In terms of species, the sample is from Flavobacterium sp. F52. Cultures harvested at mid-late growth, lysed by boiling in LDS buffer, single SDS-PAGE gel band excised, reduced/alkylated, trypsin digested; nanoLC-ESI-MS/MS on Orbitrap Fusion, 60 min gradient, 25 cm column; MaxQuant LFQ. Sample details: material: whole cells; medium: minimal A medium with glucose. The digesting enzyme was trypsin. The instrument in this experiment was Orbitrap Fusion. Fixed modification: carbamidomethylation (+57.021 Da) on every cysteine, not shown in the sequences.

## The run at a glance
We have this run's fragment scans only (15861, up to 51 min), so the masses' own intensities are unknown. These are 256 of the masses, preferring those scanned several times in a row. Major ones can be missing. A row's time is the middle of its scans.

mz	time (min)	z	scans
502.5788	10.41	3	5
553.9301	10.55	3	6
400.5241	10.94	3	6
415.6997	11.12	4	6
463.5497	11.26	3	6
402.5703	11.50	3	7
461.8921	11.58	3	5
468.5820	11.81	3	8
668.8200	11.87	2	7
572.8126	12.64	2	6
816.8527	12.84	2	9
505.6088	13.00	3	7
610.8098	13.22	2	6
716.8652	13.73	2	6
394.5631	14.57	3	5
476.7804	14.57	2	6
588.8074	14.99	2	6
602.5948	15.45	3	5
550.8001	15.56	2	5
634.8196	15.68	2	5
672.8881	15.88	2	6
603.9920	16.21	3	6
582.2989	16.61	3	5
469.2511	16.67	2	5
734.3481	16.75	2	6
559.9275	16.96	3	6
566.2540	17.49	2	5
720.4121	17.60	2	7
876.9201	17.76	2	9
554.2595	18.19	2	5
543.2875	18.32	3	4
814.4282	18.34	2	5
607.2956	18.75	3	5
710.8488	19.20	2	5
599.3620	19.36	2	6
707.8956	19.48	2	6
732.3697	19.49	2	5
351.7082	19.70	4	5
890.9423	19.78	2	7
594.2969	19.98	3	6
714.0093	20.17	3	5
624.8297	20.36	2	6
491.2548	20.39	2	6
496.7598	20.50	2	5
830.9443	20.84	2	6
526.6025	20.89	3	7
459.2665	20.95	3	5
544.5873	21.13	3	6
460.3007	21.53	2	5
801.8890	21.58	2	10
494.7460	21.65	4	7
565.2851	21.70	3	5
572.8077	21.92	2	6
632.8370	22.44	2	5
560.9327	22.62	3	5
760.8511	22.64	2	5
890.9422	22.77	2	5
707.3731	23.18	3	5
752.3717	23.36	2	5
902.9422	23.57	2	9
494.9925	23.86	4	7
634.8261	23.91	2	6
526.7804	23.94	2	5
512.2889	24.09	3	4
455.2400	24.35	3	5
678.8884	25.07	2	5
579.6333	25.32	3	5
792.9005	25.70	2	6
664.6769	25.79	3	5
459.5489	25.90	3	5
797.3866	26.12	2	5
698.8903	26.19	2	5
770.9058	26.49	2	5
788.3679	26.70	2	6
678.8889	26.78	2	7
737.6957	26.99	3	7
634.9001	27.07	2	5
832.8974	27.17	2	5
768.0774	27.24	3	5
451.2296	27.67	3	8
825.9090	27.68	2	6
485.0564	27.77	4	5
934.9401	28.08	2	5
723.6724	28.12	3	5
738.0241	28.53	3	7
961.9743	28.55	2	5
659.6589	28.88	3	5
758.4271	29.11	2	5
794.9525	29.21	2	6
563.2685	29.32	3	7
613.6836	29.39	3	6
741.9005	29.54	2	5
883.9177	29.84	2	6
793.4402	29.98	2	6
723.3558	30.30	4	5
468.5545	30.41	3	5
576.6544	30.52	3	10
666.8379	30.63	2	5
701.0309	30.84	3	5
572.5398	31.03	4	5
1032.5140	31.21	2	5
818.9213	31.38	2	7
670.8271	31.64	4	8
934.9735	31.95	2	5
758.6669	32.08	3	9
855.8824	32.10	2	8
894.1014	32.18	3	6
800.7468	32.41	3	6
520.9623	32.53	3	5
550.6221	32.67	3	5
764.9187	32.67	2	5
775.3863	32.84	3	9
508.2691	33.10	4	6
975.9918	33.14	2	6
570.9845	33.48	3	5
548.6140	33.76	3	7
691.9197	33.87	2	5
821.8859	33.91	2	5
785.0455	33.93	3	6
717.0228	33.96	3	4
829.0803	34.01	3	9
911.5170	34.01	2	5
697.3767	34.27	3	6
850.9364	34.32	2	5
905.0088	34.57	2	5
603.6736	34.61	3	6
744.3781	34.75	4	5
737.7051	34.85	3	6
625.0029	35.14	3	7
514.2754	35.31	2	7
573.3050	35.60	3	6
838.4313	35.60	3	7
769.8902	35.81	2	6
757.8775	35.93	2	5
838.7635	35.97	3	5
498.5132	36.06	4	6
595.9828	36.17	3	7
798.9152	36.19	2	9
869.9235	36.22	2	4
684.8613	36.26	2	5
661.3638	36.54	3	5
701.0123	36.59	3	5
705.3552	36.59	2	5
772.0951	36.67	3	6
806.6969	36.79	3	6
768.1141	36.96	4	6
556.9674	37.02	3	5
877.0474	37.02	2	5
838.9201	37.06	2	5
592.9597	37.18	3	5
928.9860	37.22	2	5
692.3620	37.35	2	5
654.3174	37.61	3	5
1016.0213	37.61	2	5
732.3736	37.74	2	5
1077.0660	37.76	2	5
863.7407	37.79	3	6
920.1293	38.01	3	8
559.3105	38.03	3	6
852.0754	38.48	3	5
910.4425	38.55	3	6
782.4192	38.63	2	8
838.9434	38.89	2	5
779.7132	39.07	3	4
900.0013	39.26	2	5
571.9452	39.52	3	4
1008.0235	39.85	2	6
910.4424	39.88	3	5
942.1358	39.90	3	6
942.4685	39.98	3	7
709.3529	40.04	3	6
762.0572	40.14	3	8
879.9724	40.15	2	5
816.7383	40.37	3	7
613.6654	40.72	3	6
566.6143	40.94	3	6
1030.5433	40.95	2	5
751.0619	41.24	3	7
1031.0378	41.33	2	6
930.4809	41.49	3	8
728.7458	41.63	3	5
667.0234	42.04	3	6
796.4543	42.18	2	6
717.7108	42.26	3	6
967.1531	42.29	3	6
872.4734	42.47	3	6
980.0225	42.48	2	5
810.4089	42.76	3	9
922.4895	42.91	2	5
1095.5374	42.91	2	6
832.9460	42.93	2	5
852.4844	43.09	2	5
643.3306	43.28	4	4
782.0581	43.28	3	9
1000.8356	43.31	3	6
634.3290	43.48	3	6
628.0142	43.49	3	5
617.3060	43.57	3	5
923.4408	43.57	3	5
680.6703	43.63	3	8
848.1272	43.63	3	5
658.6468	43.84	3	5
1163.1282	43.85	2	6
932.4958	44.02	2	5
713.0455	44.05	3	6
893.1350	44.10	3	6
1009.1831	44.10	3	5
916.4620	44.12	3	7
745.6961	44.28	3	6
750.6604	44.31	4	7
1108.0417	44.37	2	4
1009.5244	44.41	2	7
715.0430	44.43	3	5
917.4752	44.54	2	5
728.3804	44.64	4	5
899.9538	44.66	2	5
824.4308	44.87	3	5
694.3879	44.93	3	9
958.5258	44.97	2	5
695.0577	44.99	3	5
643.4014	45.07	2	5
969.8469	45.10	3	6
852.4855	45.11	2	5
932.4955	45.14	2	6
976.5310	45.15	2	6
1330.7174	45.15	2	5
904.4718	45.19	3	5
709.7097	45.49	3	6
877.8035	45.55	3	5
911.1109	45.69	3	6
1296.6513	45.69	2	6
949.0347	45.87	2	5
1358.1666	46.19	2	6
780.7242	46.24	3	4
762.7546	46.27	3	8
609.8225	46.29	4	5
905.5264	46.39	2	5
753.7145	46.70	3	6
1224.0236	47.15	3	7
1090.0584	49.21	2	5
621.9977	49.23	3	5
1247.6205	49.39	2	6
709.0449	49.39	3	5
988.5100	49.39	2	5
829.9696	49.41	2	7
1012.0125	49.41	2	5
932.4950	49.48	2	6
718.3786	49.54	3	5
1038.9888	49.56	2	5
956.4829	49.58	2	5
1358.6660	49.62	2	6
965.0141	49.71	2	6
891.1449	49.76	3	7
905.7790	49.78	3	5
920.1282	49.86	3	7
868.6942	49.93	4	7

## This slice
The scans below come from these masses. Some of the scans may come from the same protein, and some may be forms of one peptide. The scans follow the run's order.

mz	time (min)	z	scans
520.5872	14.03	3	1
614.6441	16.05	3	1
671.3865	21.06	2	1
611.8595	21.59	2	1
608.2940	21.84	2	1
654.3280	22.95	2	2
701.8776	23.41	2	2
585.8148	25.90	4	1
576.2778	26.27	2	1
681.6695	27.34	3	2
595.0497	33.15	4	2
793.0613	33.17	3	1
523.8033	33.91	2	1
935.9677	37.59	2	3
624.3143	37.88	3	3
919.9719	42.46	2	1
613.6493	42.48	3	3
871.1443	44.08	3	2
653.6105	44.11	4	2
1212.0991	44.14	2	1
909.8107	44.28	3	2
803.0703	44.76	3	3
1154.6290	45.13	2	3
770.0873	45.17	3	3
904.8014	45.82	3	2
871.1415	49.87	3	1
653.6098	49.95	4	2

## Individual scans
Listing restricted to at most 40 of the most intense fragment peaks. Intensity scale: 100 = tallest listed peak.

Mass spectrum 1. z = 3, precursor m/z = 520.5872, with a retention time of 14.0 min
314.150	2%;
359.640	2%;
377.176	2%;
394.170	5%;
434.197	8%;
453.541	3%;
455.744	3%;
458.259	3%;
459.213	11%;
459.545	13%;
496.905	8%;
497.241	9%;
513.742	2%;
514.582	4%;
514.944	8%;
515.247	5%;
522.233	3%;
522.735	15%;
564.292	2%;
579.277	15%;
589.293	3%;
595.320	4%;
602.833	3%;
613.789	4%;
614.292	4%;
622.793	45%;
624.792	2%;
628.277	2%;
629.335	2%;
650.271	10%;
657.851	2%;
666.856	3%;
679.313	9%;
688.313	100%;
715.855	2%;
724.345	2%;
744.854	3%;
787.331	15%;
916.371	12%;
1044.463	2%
Assigned peaks:
377.18: y3
394.17: y7++
434.20: y4
455.74: b8++
458.26: SIKE internal
459.21: y12+++
459.55: y12+++ isotope
496.91: y13+++
497.24: y13+++ isotope
514.58: p-H2O+++
522.74: y9++
579.28: y10++
613.79: y11-H2O++
614.29: y11-H2O++ isotope
622.79: y11++
650.27: y6
679.31: y12-H2O++
688.31: y12++
744.85: y13++
787.33: y7
916.37: y8
1044.46: y9
Leading candidate: AIMSIKEHESGSDR (confidence 55%); AIMSLKEHESGSDR (confidence 20%); ALMSIKEHESGSDR (confidence 20%)
From: 3-deoxy-manno-octulosonate cytidylyltransferase (kdsB, A0A444VX26, Flavobacterium anhuiense)

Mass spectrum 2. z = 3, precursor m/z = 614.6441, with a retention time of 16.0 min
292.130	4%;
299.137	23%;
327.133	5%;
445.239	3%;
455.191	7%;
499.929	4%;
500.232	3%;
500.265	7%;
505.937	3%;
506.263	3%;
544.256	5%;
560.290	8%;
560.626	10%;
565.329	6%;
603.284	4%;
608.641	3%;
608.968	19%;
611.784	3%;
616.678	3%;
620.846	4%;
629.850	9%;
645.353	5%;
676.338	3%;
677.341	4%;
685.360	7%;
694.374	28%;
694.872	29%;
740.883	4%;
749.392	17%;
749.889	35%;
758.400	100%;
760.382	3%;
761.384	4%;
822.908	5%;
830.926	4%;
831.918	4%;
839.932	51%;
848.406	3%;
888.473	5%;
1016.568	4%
Assigned peaks:
292.13: YQ internal
299.14: a2
327.13: b2
455.19: b3
500.23: QEEI internal
500.27: y4-NH3
505.94: y12+++
560.29: y13+++
560.63: y13+++ isotope
565.33: y9++
608.64: p-H2O+++
608.97: p-NH3+++
620.85: y10-H2O++
629.85: y10++
645.35: y5
685.36: y11-H2O++
694.37: y11++
694.87: y11++ isotope
749.39: y12-H2O++
749.89: y12-NH3++
758.40: y12++
760.38: y6
830.93: y13-H2O++
839.93: y13++
848.41: b13++
888.47: y7
1016.57: y8
Leading candidate: YYQEEIKKDQEQIK (confidence 99%)
From: Septum formation initiator (NU08_0013, A0A444W4F0, Flavobacterium anhuiense)

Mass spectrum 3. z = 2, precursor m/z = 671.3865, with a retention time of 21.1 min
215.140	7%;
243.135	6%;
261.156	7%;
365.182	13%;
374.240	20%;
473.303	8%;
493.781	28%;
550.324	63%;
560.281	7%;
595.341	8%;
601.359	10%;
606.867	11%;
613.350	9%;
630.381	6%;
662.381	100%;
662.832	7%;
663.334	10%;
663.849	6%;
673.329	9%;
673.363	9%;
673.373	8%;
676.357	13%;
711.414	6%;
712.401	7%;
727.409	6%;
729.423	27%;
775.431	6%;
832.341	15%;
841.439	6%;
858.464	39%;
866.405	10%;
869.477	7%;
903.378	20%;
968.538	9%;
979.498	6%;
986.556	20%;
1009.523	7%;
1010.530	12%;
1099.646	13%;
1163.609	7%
Assigned peaks:
215.14: a2
243.14: b2
261.16: y3
374.24: y4
473.30: y5
493.78: y9++
550.32: y10++
595.34: b5-H2O
601.36: y6
606.87: y11++
613.35: b5
662.38: p-H2O++
712.40: y7-NH3
729.42: y7
841.44: y8-NH3
858.46: y8
869.48: b7
968.54: b8
986.56: y9
1099.65: y10
Leading candidate: EILKEQQVLGGK (confidence 99%)
From: Proline-specific endopeptidase (ptrB, A0AAC9CWZ4, Flavobacterium anhuiense)

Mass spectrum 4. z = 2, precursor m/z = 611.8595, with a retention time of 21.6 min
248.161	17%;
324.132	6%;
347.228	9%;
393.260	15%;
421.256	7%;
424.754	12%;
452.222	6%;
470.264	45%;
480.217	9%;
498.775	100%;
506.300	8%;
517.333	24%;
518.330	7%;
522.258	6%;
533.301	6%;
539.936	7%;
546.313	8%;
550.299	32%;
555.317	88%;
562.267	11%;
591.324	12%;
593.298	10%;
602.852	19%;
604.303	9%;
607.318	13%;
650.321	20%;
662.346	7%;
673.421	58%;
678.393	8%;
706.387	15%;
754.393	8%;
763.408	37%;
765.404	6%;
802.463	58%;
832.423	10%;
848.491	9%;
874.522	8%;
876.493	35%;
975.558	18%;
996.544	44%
Assigned peaks:
248.16: y2
421.26: y8-NH3++
517.33: y5
593.30: b5
602.85: p-H2O++
678.39: a6
706.39: b6
763.41: b7
975.56: b9
Leading candidate: HNLEVLGVITK (confidence 85%); HNLEVLGIVTK (confidence 5%)
From: TonB-dependent Receptor Plug Domain protein (BB050_03124, A0AAC9D245, Flavobacterium anhuiense)

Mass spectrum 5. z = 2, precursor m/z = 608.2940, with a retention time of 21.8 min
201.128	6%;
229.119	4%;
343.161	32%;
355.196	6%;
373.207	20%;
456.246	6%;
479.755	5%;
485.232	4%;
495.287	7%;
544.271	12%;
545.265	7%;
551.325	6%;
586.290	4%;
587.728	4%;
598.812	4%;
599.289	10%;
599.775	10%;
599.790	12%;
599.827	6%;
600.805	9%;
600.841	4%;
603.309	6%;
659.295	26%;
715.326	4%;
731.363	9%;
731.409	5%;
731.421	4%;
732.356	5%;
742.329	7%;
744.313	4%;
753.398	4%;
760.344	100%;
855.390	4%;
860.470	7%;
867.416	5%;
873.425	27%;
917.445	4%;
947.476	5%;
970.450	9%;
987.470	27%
Assigned peaks:
229.12: b2
343.16: b3
355.20: y3-H2O
373.21: y3
456.25: b4
485.23: y9-H2O++
544.27: y5
599.29: p-H2O++
599.79: p-NH3++
659.30: y6
742.33: y7-H2O
760.34: y7
873.43: y8
970.45: y9-NH3
987.47: y9
Leading candidate: DLNLTDGNPEK (confidence 99%)
From: 3-ketoacyl-(Acyl-carrier-protein) reductase (NU08_0042, A0A444W3Y8, Flavobacterium anhuiense)

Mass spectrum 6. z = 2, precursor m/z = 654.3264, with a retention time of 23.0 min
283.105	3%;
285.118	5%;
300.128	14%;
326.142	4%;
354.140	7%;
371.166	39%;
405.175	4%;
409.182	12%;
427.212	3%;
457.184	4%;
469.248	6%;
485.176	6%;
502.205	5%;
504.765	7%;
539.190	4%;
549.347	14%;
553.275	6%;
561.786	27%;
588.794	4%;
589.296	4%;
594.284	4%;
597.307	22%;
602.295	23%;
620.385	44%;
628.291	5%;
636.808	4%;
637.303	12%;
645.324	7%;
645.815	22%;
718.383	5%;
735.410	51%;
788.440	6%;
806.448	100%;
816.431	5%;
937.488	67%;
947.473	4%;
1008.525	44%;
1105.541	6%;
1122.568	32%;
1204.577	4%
Assigned peaks:
283.11: b3-NH3
300.13: b3
354.14: b4-NH3
371.17: b4
405.18: ADAF internal
469.25: y8++
485.18: b5-NH3
502.21: b5
504.77: y9++
549.35: y4
553.28: y10-NH3++
561.79: y10++
588.79: y11-NH3++
589.30: y11-NH3++ isotope
597.31: y11++
620.39: y5
645.32: p-H2O++
645.82: p-NH3++
718.38: y6-NH3
735.41: y6
788.44: y7-H2O
806.45: y7
937.49: y8
1008.53: y9
1105.54: y10-NH3
1122.57: y10
Leading candidate: NANAMADAFVKR (confidence 99%)
From: Serine hydroxymethyltransferase (glyA, A0AAC9GLK1, Flavobacterium anhuiense)

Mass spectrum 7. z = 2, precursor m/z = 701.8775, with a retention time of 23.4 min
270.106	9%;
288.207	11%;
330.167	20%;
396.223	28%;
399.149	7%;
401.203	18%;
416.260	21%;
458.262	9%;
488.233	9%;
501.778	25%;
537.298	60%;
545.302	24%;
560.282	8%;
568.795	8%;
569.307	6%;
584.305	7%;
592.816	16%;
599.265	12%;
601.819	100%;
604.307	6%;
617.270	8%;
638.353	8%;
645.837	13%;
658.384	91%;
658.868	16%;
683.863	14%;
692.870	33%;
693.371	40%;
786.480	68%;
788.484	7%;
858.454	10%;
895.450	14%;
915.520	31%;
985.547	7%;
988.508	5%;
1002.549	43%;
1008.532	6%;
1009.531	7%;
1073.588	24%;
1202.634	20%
Assigned peaks:
330.17: b3
401.20: b4
416.26: y3
458.26: y7++
488.23: b5
501.78: y8++
537.30: y9++
545.30: y4
592.82: y10-H2O++
599.27: b6-H2O
601.82: y10++
617.27: b6
658.38: y5
692.87: p-H2O++
693.37: p-NH3++
786.48: y6
858.45: b8
915.52: y7
1002.55: y8
1073.59: y9
1202.63: y10
Leading candidate: SLEASEKLEQLR (confidence 99%)
From: 3-deoxy-manno-octulosonate cytidylyltransferase (kdsB, A0A444VX26, Flavobacterium anhuiense)

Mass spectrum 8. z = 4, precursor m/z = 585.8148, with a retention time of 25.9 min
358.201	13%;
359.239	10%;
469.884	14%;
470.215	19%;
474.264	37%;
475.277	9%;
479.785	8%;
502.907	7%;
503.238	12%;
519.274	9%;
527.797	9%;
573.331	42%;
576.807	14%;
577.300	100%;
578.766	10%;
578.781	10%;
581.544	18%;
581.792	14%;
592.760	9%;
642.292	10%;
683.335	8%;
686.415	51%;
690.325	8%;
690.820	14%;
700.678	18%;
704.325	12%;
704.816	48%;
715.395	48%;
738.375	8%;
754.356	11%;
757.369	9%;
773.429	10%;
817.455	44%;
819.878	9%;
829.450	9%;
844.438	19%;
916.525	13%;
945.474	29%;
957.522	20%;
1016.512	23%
Assigned peaks: nothing assigned
Leading candidate: unidentified

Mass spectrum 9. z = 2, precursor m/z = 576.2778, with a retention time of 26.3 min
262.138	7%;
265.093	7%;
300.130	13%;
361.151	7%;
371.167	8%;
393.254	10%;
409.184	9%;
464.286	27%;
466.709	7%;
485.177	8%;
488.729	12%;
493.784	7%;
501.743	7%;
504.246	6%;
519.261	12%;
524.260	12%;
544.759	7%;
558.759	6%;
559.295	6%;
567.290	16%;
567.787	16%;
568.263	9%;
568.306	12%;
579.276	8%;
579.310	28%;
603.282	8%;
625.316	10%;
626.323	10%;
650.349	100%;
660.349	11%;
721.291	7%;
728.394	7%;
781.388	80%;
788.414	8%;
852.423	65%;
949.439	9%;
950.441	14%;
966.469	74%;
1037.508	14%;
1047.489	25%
Relative to scan 6, the neutral mass is about 156.10 Da lighter. Recurring here: that scan's b3 and b4. Moved by the same mass: scan 6's y4 to 393.25 (y3 here), y5 to 464.29 (y4 here), y6 to 579.31 (y5 here), y7 to 650.35 (y6 here), y8 to 781.39 (y7 here).
Assigned peaks:
300.13: b3
371.17: b4
393.25: y3
464.29: y4
485.18: b5-NH3
519.26: y10++
579.31: y5
650.35: y6
781.39: y7
852.42: y8
949.44: y9-NH3
966.47: y9
1037.51: y10
Leading candidate: NANAMADAFVK (confidence 99%)
From: Serine hydroxymethyltransferase (glyA, A0AAC9GLK1, Flavobacterium anhuiense)

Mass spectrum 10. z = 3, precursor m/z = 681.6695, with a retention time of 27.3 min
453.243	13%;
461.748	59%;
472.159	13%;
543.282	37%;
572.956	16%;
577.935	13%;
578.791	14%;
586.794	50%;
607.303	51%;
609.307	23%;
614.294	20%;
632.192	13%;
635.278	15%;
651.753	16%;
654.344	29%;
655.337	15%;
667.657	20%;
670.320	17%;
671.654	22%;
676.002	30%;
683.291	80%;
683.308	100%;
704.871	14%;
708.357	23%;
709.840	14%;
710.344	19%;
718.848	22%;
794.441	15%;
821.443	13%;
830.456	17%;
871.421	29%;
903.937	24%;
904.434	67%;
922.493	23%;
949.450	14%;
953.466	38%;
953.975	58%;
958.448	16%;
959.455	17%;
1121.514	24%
Assigned peaks:
586.79: b10++
607.30: y5
708.36: y6
709.84: b12-H2O++
710.34: b12-H2O++ isotope
718.85: b12++
871.42: y7
903.94: y15++
953.47: y16++
953.98: y16++ isotope
Leading candidate: HVM[+15.9949]RPSITYAYTPSFEK (confidence 90%)
From: LPS-assembly protein LptD central domain-containing protein (BB050_03004, A0AAC9D1X3, Flavobacterium anhuiense)

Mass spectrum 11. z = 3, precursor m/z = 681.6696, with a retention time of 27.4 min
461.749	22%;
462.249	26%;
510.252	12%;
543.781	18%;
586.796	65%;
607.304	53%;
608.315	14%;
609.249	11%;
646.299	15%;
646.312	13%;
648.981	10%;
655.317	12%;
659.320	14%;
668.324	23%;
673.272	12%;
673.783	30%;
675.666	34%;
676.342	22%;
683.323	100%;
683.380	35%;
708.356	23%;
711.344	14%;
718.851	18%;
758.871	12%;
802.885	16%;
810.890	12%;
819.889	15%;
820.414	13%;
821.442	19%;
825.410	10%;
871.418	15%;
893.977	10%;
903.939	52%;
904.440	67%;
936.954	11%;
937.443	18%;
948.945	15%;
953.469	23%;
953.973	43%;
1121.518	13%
Same precursor as scan 10 and at about the same time. Recurring here: that scan's b10++, b12++, y5, y6, y7, y15++ and y16++.
Assigned peaks:
510.25: y4
586.80: b10++
607.30: y5
659.32: b11-H2O++
668.32: b11++
675.67: p-H2O+++
708.36: y6
718.85: b12++
758.87: b13-NH3++
810.89: b14++
820.41: b7-NH3
871.42: y7
903.94: y15++
904.44: y15++ isotope
948.95: b16++
953.47: y16++
953.97: y16++ isotope
Leading candidate: HVM[+15.9949]RPSITYAYTPSFEK (confidence 99%)
From: LPS-assembly protein LptD central domain-containing protein (BB050_03004, A0AAC9D1X3, Flavobacterium anhuiense)

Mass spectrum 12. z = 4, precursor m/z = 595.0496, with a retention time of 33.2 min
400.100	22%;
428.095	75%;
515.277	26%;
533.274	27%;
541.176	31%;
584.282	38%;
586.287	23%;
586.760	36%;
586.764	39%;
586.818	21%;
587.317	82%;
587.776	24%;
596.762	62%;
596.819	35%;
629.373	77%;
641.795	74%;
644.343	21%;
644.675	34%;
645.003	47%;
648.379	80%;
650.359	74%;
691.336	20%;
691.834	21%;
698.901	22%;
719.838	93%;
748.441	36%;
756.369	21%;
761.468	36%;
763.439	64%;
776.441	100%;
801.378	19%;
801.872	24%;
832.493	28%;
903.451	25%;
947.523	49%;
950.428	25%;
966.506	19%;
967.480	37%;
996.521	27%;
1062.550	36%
Assigned peaks:
584.28: y10++
629.37: b5
641.80: y11++
691.34: y12++
691.83: y12++ isotope
719.84: y13++
748.44: a6
756.37: b13++
776.44: b6
801.38: y14++
801.87: y14++ isotope
967.48: y8
996.52: b8
Leading candidate: LYRPVFYGVDAETGRLDYDK (confidence 90%)
From: Serine hydroxymethyltransferase (glyA, A0AAC9GLK1, Flavobacterium anhuiense)
Looks chimeric with: KDDAIFNVLR, charge 2, m/z 595.83; its peaks: y5 648.38, b8 903.45, y8 947.52, y9 1062.55

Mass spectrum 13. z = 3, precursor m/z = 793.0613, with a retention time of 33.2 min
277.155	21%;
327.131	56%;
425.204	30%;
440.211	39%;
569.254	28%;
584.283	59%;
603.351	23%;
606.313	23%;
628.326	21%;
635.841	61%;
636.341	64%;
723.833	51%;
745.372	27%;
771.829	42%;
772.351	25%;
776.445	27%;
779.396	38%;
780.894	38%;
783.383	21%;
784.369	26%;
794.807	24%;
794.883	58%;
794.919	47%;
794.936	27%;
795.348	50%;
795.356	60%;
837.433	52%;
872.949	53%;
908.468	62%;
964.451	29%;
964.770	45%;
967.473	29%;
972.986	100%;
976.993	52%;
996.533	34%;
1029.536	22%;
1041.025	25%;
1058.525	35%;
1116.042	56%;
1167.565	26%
Same neutral mass as scan 12, at another charge and at about the same time. The peaks in common include scan 12's b6, b8, y8 and y10++.
Assigned peaks:
277.16: b2
425.20: y3
584.28: y10++
776.45: b6
964.45: y17-NH3++
967.47: y8
976.99: b17++
996.53: b8
1058.53: b18++
1116.04: b19++
1167.57: y10
Leading candidate: LYRPVFYGVDAETGRLDYDK (confidence 90%)
From: Serine hydroxymethyltransferase (glyA, A0AAC9GLK1, Flavobacterium anhuiense)

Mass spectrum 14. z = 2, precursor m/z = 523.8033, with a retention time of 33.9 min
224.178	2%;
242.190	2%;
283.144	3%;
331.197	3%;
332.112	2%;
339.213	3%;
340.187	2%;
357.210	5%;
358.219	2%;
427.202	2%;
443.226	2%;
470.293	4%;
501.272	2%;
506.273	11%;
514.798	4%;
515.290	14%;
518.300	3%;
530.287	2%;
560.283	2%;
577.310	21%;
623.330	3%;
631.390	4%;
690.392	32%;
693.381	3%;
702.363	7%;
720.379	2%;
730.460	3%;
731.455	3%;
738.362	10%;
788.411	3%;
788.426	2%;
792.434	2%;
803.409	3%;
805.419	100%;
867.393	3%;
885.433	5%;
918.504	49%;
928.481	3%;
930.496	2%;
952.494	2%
Assigned peaks:
224.18: b2-H2O
340.19: b3-NH3
357.21: b3
470.29: b4
506.27: y4
514.80: p-H2O++
515.29: p-NH3++
560.28: y5-NH3
577.31: y5
690.39: y6
805.42: y7
918.50: y8
Leading candidate: KIDLASLMR (confidence 99%)
From: 3-deoxy-manno-octulosonate cytidylyltransferase (kdsB, A0A444VX26, Flavobacterium anhuiense)

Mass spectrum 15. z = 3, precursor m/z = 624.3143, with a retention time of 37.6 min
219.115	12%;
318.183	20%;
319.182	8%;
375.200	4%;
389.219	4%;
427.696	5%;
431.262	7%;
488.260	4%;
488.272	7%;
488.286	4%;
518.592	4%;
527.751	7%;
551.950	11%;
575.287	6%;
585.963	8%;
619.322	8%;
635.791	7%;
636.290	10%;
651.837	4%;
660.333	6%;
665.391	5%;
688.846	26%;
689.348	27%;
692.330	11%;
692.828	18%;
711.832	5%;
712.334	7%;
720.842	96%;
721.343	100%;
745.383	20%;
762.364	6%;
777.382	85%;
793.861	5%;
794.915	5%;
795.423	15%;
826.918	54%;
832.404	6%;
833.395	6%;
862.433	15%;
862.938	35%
Assigned peaks:
219.12: b2
318.18: b3
427.70: y6++
431.26: b4
488.29: b5
518.59: y13+++
527.75: y8++
635.79: y10++
636.29: y10++ isotope
660.33: y11-CH4SO++
688.85: y12-CH4SO++
689.35: y5-H2O
692.33: y11++
692.83: y11++ isotope
711.83: y12-H2O++
712.33: y12-NH3++
720.84: y12++
721.34: y12++ isotope
745.38: y13-CH4SO++
777.38: y13++
794.92: y14-CH4SO++
826.92: y14++
862.43: y15++
Leading candidate: FAVLGLTDSLM[+15.9949]QEM[+15.9949]RK (confidence 99%)
From: 3-ketoacyl-(Acyl-carrier-protein) reductase (NU08_0042, A0A444W3Y8, Flavobacterium anhuiense)

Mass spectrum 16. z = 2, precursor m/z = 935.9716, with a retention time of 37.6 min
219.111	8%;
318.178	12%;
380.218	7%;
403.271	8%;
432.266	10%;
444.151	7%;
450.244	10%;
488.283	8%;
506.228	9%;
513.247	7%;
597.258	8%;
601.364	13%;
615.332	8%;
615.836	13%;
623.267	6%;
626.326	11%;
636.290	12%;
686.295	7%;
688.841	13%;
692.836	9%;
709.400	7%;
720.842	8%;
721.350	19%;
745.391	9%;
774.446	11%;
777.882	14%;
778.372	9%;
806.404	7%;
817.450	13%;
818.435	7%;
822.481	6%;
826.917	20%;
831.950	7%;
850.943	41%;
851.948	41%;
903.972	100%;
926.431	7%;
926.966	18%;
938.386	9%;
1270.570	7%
The same neutral mass as scan 15, in a different charge state and at about the same time. Recurring here: scan 15's b2, b3, b5, y12++ and y14++.
Assigned peaks:
219.11: b2
318.18: b3
450.24: y3
488.28: b5
601.36: b6
688.84: y12-CH4SO++
720.84: y12++
817.45: b8
826.92: y14++
903.97: p-CH4SO++
926.97: p-H2O++
1270.57: y10
Leading candidate: FAVLGLTDSLM[+15.9949]QEM[+15.9949]RK (confidence 90%)
From: 3-ketoacyl-(Acyl-carrier-protein) reductase (NU08_0042, A0A444W3Y8, Flavobacterium anhuiense)

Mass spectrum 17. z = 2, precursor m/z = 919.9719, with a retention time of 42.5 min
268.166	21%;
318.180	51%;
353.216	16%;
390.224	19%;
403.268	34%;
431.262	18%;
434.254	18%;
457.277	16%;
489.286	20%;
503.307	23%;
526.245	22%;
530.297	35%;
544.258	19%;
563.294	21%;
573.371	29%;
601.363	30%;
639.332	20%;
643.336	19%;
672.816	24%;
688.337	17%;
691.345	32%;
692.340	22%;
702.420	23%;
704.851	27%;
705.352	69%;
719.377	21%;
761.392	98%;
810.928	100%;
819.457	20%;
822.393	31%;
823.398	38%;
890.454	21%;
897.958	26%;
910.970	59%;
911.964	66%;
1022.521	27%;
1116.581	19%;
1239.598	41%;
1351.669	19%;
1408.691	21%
Against scan 15, this peptide measures about 31.99 Da lighter. Shared peaks include scan 15's b3 and b4. Shifted by that mass, divided by the ion's charge: scan 15's y12++ to 704.85, y13++ to 761.39, y14++ to 810.93.
Assigned peaks:
318.18: b3
403.27: a4
431.26: b4
434.25: y3
563.29: y4
573.37: a6
601.36: b6
691.35: y5
702.42: b7
704.85: y12++
761.39: y13++
810.93: y14++
822.39: y6
910.97: p-H2O++
1022.52: y8
1351.67: y11
1408.69: y12
Leading candidate: FAVLGLTDSLMQEMRK (confidence 99%)
From: 3-ketoacyl-(Acyl-carrier-protein) reductase (NU08_0042, A0A444W3Y8, Flavobacterium anhuiense)

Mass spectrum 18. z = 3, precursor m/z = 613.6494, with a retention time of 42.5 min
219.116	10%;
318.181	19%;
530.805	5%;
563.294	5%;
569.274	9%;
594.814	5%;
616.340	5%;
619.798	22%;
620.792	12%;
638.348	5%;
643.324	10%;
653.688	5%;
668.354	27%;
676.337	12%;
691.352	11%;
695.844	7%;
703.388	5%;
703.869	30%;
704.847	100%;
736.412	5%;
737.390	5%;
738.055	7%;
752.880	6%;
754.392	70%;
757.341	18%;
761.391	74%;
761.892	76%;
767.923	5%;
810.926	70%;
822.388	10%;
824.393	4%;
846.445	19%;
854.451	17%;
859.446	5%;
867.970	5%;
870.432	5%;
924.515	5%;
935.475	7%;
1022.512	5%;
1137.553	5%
Same neutral mass as scan 17, in a different charge state and at about the same time. The peaks in common include that scan's b3, y4, y5, y6, y8, y12++, y13++ and y14++.
Assigned peaks:
219.12: b2
318.18: b3
563.29: y4
569.27: y9++
619.80: y10++
676.34: y11++
691.35: y5
695.84: y12-H2O++
704.85: y12++
752.88: y13-NH3++
761.39: y13++
761.89: y13++ isotope
810.93: y14++
822.39: y6
846.45: y15++
935.48: y7
1022.51: y8
1137.55: y9
Leading candidate: FAVLGLTDSLMQEMRK (confidence 99%)
From: 3-ketoacyl-(Acyl-carrier-protein) reductase (NU08_0042, A0A444W3Y8, Flavobacterium anhuiense)

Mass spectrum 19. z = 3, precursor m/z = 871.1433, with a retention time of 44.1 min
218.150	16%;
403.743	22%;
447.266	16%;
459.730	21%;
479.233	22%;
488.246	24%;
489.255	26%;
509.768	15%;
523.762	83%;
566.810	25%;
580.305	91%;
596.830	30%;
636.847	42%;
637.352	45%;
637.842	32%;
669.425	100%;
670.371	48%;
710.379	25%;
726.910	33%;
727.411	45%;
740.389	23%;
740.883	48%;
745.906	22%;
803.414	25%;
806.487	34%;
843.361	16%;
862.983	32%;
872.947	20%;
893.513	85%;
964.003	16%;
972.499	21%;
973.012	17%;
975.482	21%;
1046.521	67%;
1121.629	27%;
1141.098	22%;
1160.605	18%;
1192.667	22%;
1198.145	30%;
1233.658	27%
Assigned peaks:
218.15: y2
403.74: y8++
447.27: y9++
459.73: b8++
479.23: b9-H2O++
488.25: b9++
523.76: b10++
580.31: b11++
596.83: y12++
636.85: b12++
637.35: b12++ isotope
669.43: y7
670.37: y13++
710.38: b13++
726.91: y14++
727.41: y14++ isotope
745.91: b14++
803.41: b15++
806.49: y8
893.51: y9
975.48: b9
1046.52: b10
1121.63: y11
1141.10: b22++
1192.67: y12
Leading candidate: FRQ[+0.9840]IADSVGAILFADISHPAGLIAK (confidence 85%)
From: Serine hydroxymethyltransferase (glyA, A0AAC9GLK1, Flavobacterium anhuiense)

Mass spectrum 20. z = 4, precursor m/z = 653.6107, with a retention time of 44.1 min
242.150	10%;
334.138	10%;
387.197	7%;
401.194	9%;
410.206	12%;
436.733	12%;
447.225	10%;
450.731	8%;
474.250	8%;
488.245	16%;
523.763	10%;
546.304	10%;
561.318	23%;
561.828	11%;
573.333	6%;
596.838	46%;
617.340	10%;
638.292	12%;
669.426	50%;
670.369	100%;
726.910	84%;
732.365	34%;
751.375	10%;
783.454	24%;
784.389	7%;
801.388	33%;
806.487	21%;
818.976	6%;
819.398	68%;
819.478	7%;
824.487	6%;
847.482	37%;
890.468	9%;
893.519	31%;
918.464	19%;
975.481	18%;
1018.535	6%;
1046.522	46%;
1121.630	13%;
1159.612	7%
Same neutral mass as scan 19, in a different charge state and at about the same time. Recurring here: that scan's b10++, y7, y8, y9, y11, y12++, y13++ and y14++.
Assigned peaks:
242.15: GAI internal
334.14: FAD internal
401.19: b7-H2O++
410.21: b7++
447.23: LFAD internal
450.73: b8-H2O++
488.25: b9++
523.76: b10++
546.30: b4
561.32: y11++
596.84: y12++
617.34: b5
669.43: y7
670.37: y13++
726.91: y14++
732.37: b6
783.45: y15++
801.39: b7-H2O
806.49: y8
818.98: y16++
819.40: b7
819.48: y16++ isotope
847.48: y17++
890.47: a8
893.52: y9
918.46: b8
975.48: b9
1018.54: a10
1046.52: b10
1121.63: y11
1159.61: b11
Leading candidate: FRQ[+0.9840]IADSVGAILFADISHPAGLIAK (confidence 95%)
From: Serine hydroxymethyltransferase (glyA, A0AAC9GLK1, Flavobacterium anhuiense)

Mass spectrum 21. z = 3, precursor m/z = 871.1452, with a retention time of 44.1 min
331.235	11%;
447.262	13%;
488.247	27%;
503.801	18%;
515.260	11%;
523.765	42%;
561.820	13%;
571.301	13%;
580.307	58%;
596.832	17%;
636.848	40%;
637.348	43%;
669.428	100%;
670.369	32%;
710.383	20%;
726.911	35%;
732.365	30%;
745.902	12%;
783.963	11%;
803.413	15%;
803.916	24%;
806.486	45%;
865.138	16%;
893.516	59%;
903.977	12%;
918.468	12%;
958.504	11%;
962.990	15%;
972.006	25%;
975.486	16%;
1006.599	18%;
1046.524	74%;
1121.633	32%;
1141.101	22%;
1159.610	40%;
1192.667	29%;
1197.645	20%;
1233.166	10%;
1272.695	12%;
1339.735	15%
The same neutral mass as scan 20, at another charge and at about the same time. The peaks in common include scan 20's b11, y7, y8, y9, y11, y12++, y13++ and y14++.
Assigned peaks:
331.24: y3
447.26: y9++
488.25: b9++
503.80: y10++
523.77: b10++
571.30: b11-H2O++
580.31: b11++
596.83: y12++
636.85: b12++
637.35: b12++ isotope
669.43: y7
670.37: y13++
710.38: b13++
726.91: y14++
732.37: b6
745.90: b14++
803.41: b15++
803.92: b15++ isotope
806.49: y8
865.14: p-H2O+++
893.52: y9
918.47: b8
962.99: b18-H2O++
972.01: b18++
975.49: b9
1006.60: y10
1046.52: b10
1121.63: y11
1141.10: b22++
1159.61: b11
1192.67: y12
1197.65: b23++
1233.17: b24++
1272.70: b12
1339.74: y13
Leading candidate: FRQ[+0.9840]IADSVGAILFADISHPAGLIAK (confidence 90%)
From: Serine hydroxymethyltransferase (glyA, A0AAC9GLK1, Flavobacterium anhuiense)

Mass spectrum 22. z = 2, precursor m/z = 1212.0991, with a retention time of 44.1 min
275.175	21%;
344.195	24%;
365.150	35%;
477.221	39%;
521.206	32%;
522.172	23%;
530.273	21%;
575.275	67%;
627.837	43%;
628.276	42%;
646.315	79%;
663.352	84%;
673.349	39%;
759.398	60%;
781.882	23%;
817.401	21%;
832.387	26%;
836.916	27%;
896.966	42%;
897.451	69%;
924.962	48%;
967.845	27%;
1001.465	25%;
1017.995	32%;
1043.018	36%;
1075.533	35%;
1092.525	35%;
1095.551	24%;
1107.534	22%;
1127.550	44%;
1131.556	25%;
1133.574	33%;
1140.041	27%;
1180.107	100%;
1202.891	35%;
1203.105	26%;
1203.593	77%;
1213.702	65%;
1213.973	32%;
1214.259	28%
Assigned peaks:
275.18: y2
575.28: b6
646.32: b7
663.35: y5
759.40: b8
897.45: y7
924.96: y15++
1018.00: y17++
1127.55: y9-H2O
1131.56: b11
1180.11: p-CH4SO++
1203.11: p-H2O++
1203.59: p-NH3++
Leading candidate: AVAFGEALKDEFFTYAM[+15.9949]QLQK (confidence 90%)
From: Serine hydroxymethyltransferase (glyA, A0AAC9GLK1, Flavobacterium anhuiense)

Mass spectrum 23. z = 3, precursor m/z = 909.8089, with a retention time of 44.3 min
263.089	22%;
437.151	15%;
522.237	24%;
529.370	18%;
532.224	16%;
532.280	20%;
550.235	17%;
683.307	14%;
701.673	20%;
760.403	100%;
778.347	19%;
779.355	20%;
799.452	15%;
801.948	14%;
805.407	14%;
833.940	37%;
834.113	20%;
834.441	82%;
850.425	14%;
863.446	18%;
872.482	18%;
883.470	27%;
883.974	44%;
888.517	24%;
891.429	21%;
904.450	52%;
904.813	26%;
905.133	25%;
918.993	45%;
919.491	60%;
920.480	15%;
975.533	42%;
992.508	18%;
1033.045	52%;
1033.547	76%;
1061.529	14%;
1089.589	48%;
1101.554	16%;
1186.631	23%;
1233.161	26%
Assigned peaks:
263.09: b2
437.15: b4
522.24: a5
532.22: b5-H2O
550.24: b5
760.40: y15++
778.35: b7
799.45: y7
833.94: y16++
883.47: y17++
883.97: y17++ isotope
891.43: b8
918.99: y18++
919.49: y18++ isotope
975.53: y19++
1033.05: y20++
1033.55: y20++ isotope
1061.53: b10
1089.59: y21++
1233.16: y24++
Leading candidate: MMSSLLDLAVFPGNQGGPLM[+15.9949]HIIAAK (confidence 90%)
From: Serine hydroxymethyltransferase (glyA, A0AAC9GLK1, Flavobacterium anhuiense)

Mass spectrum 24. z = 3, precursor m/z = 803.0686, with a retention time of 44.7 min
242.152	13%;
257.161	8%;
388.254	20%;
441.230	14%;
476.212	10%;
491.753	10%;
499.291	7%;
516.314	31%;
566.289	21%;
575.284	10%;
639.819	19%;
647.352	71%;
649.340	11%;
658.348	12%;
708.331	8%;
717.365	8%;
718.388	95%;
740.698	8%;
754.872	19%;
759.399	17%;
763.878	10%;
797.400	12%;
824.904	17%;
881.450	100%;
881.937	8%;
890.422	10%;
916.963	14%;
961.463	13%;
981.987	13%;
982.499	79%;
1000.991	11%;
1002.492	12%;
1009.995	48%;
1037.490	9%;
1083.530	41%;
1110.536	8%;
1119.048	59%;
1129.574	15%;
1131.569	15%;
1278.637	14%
Against scan 22, this peptide measures about 16.00 Da lighter. Recurring here: that scan's b6, b8 and b11. Shifted by that mass, divided by the ion's charge: scan 22's y5 to 647.35, y7 to 881.45, y15++ to 916.96, y17++ to 1010.00.
Assigned peaks:
242.15: b3
257.16: y2-H2O
388.25: y3
441.23: y7++
491.75: y8++
499.29: y4-NH3
516.31: y4
566.29: b11++
575.28: b6
639.82: b12++
647.35: y5
718.39: y6
754.87: b14-H2O++
759.40: b8
763.88: b14++
797.40: p-NH3+++
824.90: y13++
881.45: y7
916.96: y15++
982.50: y8
1000.99: y17-H2O++
1010.00: y17++
1083.53: y18++
1110.54: y19-NH3++
1119.05: y19++
1129.57: y9
1131.57: b11
1278.64: b12
Leading candidate: AVAFGEALKDEFFTYAMQLQK (confidence 99%)
From: Serine hydroxymethyltransferase (glyA, A0AAC9GLK1, Flavobacterium anhuiense)

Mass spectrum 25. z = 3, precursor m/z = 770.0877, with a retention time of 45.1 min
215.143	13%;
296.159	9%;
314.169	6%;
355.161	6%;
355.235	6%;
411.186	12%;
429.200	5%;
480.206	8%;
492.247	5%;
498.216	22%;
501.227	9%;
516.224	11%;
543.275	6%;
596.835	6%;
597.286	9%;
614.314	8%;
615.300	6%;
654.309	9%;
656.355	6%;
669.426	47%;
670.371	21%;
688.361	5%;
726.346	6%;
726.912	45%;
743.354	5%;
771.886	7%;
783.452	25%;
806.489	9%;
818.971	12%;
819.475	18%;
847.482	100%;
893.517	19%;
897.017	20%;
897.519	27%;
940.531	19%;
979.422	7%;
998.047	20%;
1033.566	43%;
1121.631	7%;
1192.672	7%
Against scan 19, this peptide measures about 303.17 Da lighter. Shared peaks include scan 19's y7, y8, y9, y11, y12, y12++, y13++ and y14++. Shifted by that mass: that scan's b10 to 743.35 (b8 here).
Assigned peaks:
296.16: b3-H2O
314.17: b3
355.24: GAIL internal
411.19: b4-H2O
429.20: b4
498.22: b5-H2O
516.22: b5
596.84: y12++
597.29: b6-H2O
615.30: b6
654.31: b7-H2O
669.43: y7
670.37: y13++
726.91: y14++
743.35: b8
783.45: y15++
806.49: y8
818.97: y16++
819.48: y16++ isotope
847.48: y17++
893.52: y9
897.02: y18++
897.52: y18++ isotope
940.53: y19++
998.05: y20++
1033.57: y21++
1121.63: y11
1192.67: y12
Leading candidate: Q[+0.9840]IADSVGAILFADISHPAGLIAK (confidence 99%)
From: Serine hydroxymethyltransferase (glyA, A0AAC9GLK1, Flavobacterium anhuiense)

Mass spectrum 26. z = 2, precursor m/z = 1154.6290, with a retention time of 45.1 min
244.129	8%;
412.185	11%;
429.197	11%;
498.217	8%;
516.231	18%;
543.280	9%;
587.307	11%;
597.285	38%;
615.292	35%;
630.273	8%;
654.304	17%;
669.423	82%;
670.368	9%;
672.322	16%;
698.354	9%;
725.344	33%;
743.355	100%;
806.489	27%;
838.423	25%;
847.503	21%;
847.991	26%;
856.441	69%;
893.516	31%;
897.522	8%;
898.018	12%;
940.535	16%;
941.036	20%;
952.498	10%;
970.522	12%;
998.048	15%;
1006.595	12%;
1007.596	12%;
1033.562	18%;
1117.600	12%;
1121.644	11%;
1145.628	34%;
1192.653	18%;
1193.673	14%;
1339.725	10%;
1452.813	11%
The same neutral mass as scan 25, at another charge and at about the same time. Shared peaks include that scan's y8, y9, y11, y12, y13++, y19++, y20++ and y21++.
Assigned peaks:
244.13: SVG internal
429.20: b4
498.22: b5-H2O
516.23: b5
597.29: b6-H2O
615.29: b6
654.30: b7-H2O
669.42: y7
670.37: y13++
672.32: b7
725.34: b8-H2O
743.36: b8
806.49: y8
838.42: b9-H2O
856.44: b9
893.52: y9
940.54: y19++
941.04: y19++ isotope
952.50: b10-NH3
998.05: y20++
1006.60: y10
1007.60: y10 isotope
1033.56: y21++
1121.64: y11
1145.63: p-H2O++
1192.65: y12
1339.73: y13
1452.81: y14
Leading candidate: Q[+0.9840]IADSVGAILFADISHPAGLIAK (confidence 99%)
From: Serine hydroxymethyltransferase (glyA, A0AAC9GLK1, Flavobacterium anhuiense)

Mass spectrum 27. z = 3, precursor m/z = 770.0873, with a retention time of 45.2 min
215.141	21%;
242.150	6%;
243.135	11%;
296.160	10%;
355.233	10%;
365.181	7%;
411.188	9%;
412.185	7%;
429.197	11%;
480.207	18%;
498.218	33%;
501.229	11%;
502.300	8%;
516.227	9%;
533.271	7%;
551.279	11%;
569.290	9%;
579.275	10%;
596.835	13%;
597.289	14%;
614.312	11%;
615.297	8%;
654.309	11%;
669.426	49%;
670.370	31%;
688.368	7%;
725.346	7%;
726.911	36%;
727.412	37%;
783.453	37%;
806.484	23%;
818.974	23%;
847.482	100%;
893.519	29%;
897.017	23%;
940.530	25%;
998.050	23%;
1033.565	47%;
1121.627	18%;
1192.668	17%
The same precursor as scan 25 and at about the same time. Shared peaks include scan 25's y14++, y15++, y16++, y17++, y18++, y19++, y20++ and y21++.
Assigned peaks:
215.14: a2
242.15: GAI internal
243.14: b2
296.16: b3-H2O
355.23: GAIL internal
411.19: b4-H2O
429.20: b4
498.22: b5-H2O
516.23: b5
596.84: y12++
597.29: b6-H2O
615.30: b6
654.31: b7-H2O
669.43: y7
670.37: y13++
725.35: b8-H2O
726.91: y14++
727.41: y14++ isotope
783.45: y15++
806.48: y8
818.97: y16++
847.48: y17++
893.52: y9
897.02: y18++
940.53: y19++
998.05: y20++
1033.57: y21++
1121.63: y11
1192.67: y12
Leading candidate: Q[+0.9840]IADSVGAILFADISHPAGLIAK (confidence 99%)
From: Serine hydroxymethyltransferase (glyA, A0AAC9GLK1, Flavobacterium anhuiense)

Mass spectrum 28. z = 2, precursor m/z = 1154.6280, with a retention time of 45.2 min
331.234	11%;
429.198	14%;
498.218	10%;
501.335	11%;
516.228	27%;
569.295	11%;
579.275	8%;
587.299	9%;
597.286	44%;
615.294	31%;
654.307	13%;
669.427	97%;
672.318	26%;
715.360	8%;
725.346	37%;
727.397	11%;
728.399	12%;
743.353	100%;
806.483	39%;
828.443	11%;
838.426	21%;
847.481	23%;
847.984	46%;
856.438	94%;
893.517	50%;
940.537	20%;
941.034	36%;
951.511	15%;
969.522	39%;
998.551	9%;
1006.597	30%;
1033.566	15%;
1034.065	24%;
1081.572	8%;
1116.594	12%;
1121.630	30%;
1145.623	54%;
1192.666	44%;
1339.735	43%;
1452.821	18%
The same neutral mass as scan 25, at another charge and at about the same time. The peaks in common include scan 25's y7, y8, y9, y11, y12, y17++, y19++ and y21++.
Assigned peaks:
331.23: y3
429.20: b4
498.22: b5-H2O
501.34: y5
516.23: b5
587.30: a6
597.29: b6-H2O
615.29: b6
654.31: b7-H2O
669.43: y7
672.32: b7
715.36: a8
725.35: b8-H2O
743.35: b8
806.48: y8
828.44: a9
838.43: b9-H2O
847.48: y17++
847.98: y17++ isotope
856.44: b9
893.52: y9
940.54: y19++
941.03: y19++ isotope
951.51: b10-H2O
969.52: b10
1006.60: y10
1033.57: y21++
1034.07: y21++ isotope
1081.57: b22++
1116.59: b11
1121.63: y11
1145.62: p-H2O++
1192.67: y12
1339.74: y13
1452.82: y14
Leading candidate: Q[+0.9840]IADSVGAILFADISHPAGLIAK (confidence 99%)
From: Serine hydroxymethyltransferase (glyA, A0AAC9GLK1, Flavobacterium anhuiense)

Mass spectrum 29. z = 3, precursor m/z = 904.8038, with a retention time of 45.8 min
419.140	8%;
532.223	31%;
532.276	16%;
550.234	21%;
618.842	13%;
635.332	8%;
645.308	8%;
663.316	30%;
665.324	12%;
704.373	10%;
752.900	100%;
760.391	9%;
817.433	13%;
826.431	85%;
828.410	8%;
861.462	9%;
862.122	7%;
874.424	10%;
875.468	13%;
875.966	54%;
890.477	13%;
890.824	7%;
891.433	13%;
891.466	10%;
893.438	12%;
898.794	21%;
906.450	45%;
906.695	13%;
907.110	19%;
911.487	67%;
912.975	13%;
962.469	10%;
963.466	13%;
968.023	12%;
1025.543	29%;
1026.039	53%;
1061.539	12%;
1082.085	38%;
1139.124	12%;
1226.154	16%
Assigned peaks:
419.14: b4-H2O
532.22: b5-H2O
550.23: b5
618.84: y12++
645.31: b6-H2O
663.32: b6
704.37: y14++
752.90: y15++
826.43: y16++
875.97: y17++
891.43: b8
898.79: p-H2O+++
911.49: y18++
962.47: b9
968.02: y19++
1025.54: y20++
1026.04: y20++ isotope
1061.54: b10
1082.09: y21++
Leading candidate: MMSSLLDLAVFPGNQ[+0.9840]GGPLMHIIAAK (confidence 45%); MMSSLLDLAVFPGN[+0.9840]QGGPLMHIIAAK (confidence 40%)
From: Serine hydroxymethyltransferase (glyA, A0AAC9GLK1, Flavobacterium anhuiense), if the peptide is right

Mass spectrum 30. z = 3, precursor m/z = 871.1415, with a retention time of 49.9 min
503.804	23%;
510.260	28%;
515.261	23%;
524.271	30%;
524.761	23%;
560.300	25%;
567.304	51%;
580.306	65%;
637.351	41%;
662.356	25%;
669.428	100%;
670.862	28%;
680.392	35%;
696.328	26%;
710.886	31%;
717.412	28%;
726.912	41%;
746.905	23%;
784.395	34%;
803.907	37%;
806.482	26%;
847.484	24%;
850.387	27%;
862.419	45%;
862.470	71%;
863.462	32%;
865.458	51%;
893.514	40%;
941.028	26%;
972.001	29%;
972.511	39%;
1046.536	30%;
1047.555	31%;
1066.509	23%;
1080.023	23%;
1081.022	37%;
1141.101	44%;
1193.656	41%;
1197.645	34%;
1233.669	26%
Assigned peaks:
503.80: y10++
515.26: b10-NH3++
580.31: b11++
669.43: y7
806.48: y8
847.48: y17++
865.46: p-NH3+++
893.51: y9
972.00: b18++
972.51: b18++ isotope
1046.54: b10
1141.10: b22++
1197.65: b23++
Leading candidate: FREIADSVGAILM[+15.9949]ADISHPAGLIAK (confidence 90%)
From: a variant or close relative of Serine hydroxymethyltransferase (glyA, A0AAC9GLK1, Flavobacterium anhuiense)

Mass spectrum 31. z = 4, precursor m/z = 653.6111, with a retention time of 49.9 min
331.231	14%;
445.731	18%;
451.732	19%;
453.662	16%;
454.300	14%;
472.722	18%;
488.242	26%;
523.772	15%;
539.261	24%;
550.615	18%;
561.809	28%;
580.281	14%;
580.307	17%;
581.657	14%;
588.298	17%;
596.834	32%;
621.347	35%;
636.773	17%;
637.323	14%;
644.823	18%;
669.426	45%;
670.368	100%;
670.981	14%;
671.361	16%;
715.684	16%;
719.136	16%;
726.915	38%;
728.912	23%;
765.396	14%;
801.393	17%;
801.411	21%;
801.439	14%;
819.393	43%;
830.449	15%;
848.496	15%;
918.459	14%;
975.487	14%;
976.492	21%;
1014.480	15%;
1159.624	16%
Same neutral mass as scan 21, at another charge, but 6 min later. The peaks in common include that scan's b10++, b11, b11++, y3, y7, y12++, y13++ and y14++.
Assigned peaks:
331.23: y3
488.24: b9++
523.77: b10++
580.31: b11++
596.83: y12++
669.43: y7
670.37: y13++
726.92: y14++
801.39: b7-H2O
819.39: b7
918.46: b8
975.49: b9
1159.62: b11
Leading candidate: FRQ[+0.9840]IADSVGAILFADISHPAGLIAK (confidence 80%)
From: Serine hydroxymethyltransferase (glyA, A0AAC9GLK1, Flavobacterium anhuiense), if the peptide is right

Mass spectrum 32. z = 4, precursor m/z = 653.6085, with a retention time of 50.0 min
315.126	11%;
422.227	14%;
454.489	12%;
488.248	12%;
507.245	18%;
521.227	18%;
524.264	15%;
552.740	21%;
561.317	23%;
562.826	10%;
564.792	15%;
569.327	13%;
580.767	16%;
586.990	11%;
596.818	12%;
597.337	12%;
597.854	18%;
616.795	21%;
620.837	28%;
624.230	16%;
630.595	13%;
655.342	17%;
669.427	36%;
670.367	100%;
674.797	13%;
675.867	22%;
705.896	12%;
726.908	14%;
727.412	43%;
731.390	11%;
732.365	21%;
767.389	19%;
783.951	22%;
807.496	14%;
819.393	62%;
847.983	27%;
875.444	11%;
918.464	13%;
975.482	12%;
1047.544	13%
Assigned peaks:
488.25: b9++
561.32: y11++
669.43: y7
726.91: y14++
732.37: b6
819.39: b7
918.46: b8
975.48: b9
Leading candidate: FREIADSVGAILM[+15.9949]ADISHPAGLIAK (confidence 90%)
From: a variant or close relative of Serine hydroxymethyltransferase (glyA, A0AAC9GLK1, Flavobacterium anhuiense)

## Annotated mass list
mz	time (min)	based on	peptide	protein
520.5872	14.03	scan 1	AIMSIKEHESGSDR (I or L uncertain)	kdsB
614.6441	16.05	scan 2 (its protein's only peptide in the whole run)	YYQEEIKKDQEQIK	Septum formation initiator (A0A444W4F0) (rests on one peptide)
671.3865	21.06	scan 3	EILKEQQVLGGK	ptrB
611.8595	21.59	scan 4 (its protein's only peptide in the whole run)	HNLEVLGVITK	TonB-dependent Receptor Plug Domain protein (A0AAC9D245) (rests on one peptide)
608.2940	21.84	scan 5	DLNLTDGNPEK	3-ketoacyl-(Acyl-carrier-protein) reductase (A0A444W3Y8)
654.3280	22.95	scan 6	NANAMADAFVKR	glyA
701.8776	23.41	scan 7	SLEASEKLEQLR	kdsB
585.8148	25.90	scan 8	unknown	-
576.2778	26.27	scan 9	NANAMADAFVK	glyA
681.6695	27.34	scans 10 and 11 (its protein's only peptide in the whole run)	HVM[+15.9949]RPSITYAYTPSFEK	LPS-assembly protein LptD central domain-containing protein (A0AAC9D1X3) (rests on one peptide)
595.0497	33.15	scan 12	LYRPVFYGVDAETGRLDYDK	glyA
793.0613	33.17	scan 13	LYRPVFYGVDAETGRLDYDK	glyA
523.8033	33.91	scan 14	KIDLASLMR	kdsB
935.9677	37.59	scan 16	FAVLGLTDSLM[+15.9949]QEM[+15.9949]RK	3-ketoacyl-(Acyl-carrier-protein) reductase (A0A444W3Y8)
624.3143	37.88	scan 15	FAVLGLTDSLM[+15.9949]QEM[+15.9949]RK	3-ketoacyl-(Acyl-carrier-protein) reductase (A0A444W3Y8)
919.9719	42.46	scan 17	FAVLGLTDSLMQEMRK	3-ketoacyl-(Acyl-carrier-protein) reductase (A0A444W3Y8)
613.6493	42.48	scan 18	FAVLGLTDSLMQEMRK	3-ketoacyl-(Acyl-carrier-protein) reductase (A0A444W3Y8)
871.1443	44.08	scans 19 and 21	FRQ[+0.9840]IADSVGAILFADISHPAGLIAK	glyA
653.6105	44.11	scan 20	FRQ[+0.9840]IADSVGAILFADISHPAGLIAK	glyA
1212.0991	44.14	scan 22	AVAFGEALKDEFFTYAM[+15.9949]QLQK	glyA
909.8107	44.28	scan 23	MMSSLLDLAVFPGNQGGPLM[+15.9949]HIIAAK	glyA
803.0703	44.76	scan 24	AVAFGEALKDEFFTYAMQLQK	glyA
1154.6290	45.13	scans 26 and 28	Q[+0.9840]IADSVGAILFADISHPAGLIAK	glyA
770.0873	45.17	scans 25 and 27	Q[+0.9840]IADSVGAILFADISHPAGLIAK	glyA
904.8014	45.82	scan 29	MMSSLLDLAVFPGNQ[+0.9840]GGPLMHIIAAK (only a guess)	glyA, if the peptide is right
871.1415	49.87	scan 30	FREIADSVGAILM[+15.9949]ADISHPAGLIAK	a variant or close relative of glyA
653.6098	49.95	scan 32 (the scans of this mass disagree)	FREIADSVGAILM[+15.9949]ADISHPAGLIAK	a variant or close relative of glyA

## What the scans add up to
- Scans 1, 7 and 14: 3 peptides of 3-deoxy-manno-octulosonate cytidylyltransferase (kdsB, A0A444VX26, Flavobacterium anhuiense). These scans cover residues 66-79, 121-129 and 197-208 of its 244 residues.
- Scans 5, 15, 16, 17 and 18: 2 peptides of 3-ketoacyl-(Acyl-carrier-protein) reductase (NU08_0042, A0A444W3Y8, Flavobacterium anhuiense). These scans cover residues 160-175 and 195-205 of its 238 residues.
- Scans 6, 9, 12, 13, 19, 20, 21, 22, 23, 24, 25, 26, 27, 28, 30 and 32: 8 peptides of Serine hydroxymethyltransferase (glyA, A0AAC9GLK1, Flavobacterium anhuiense) or of its close relatives. Scans 29 and 31 may belong here too.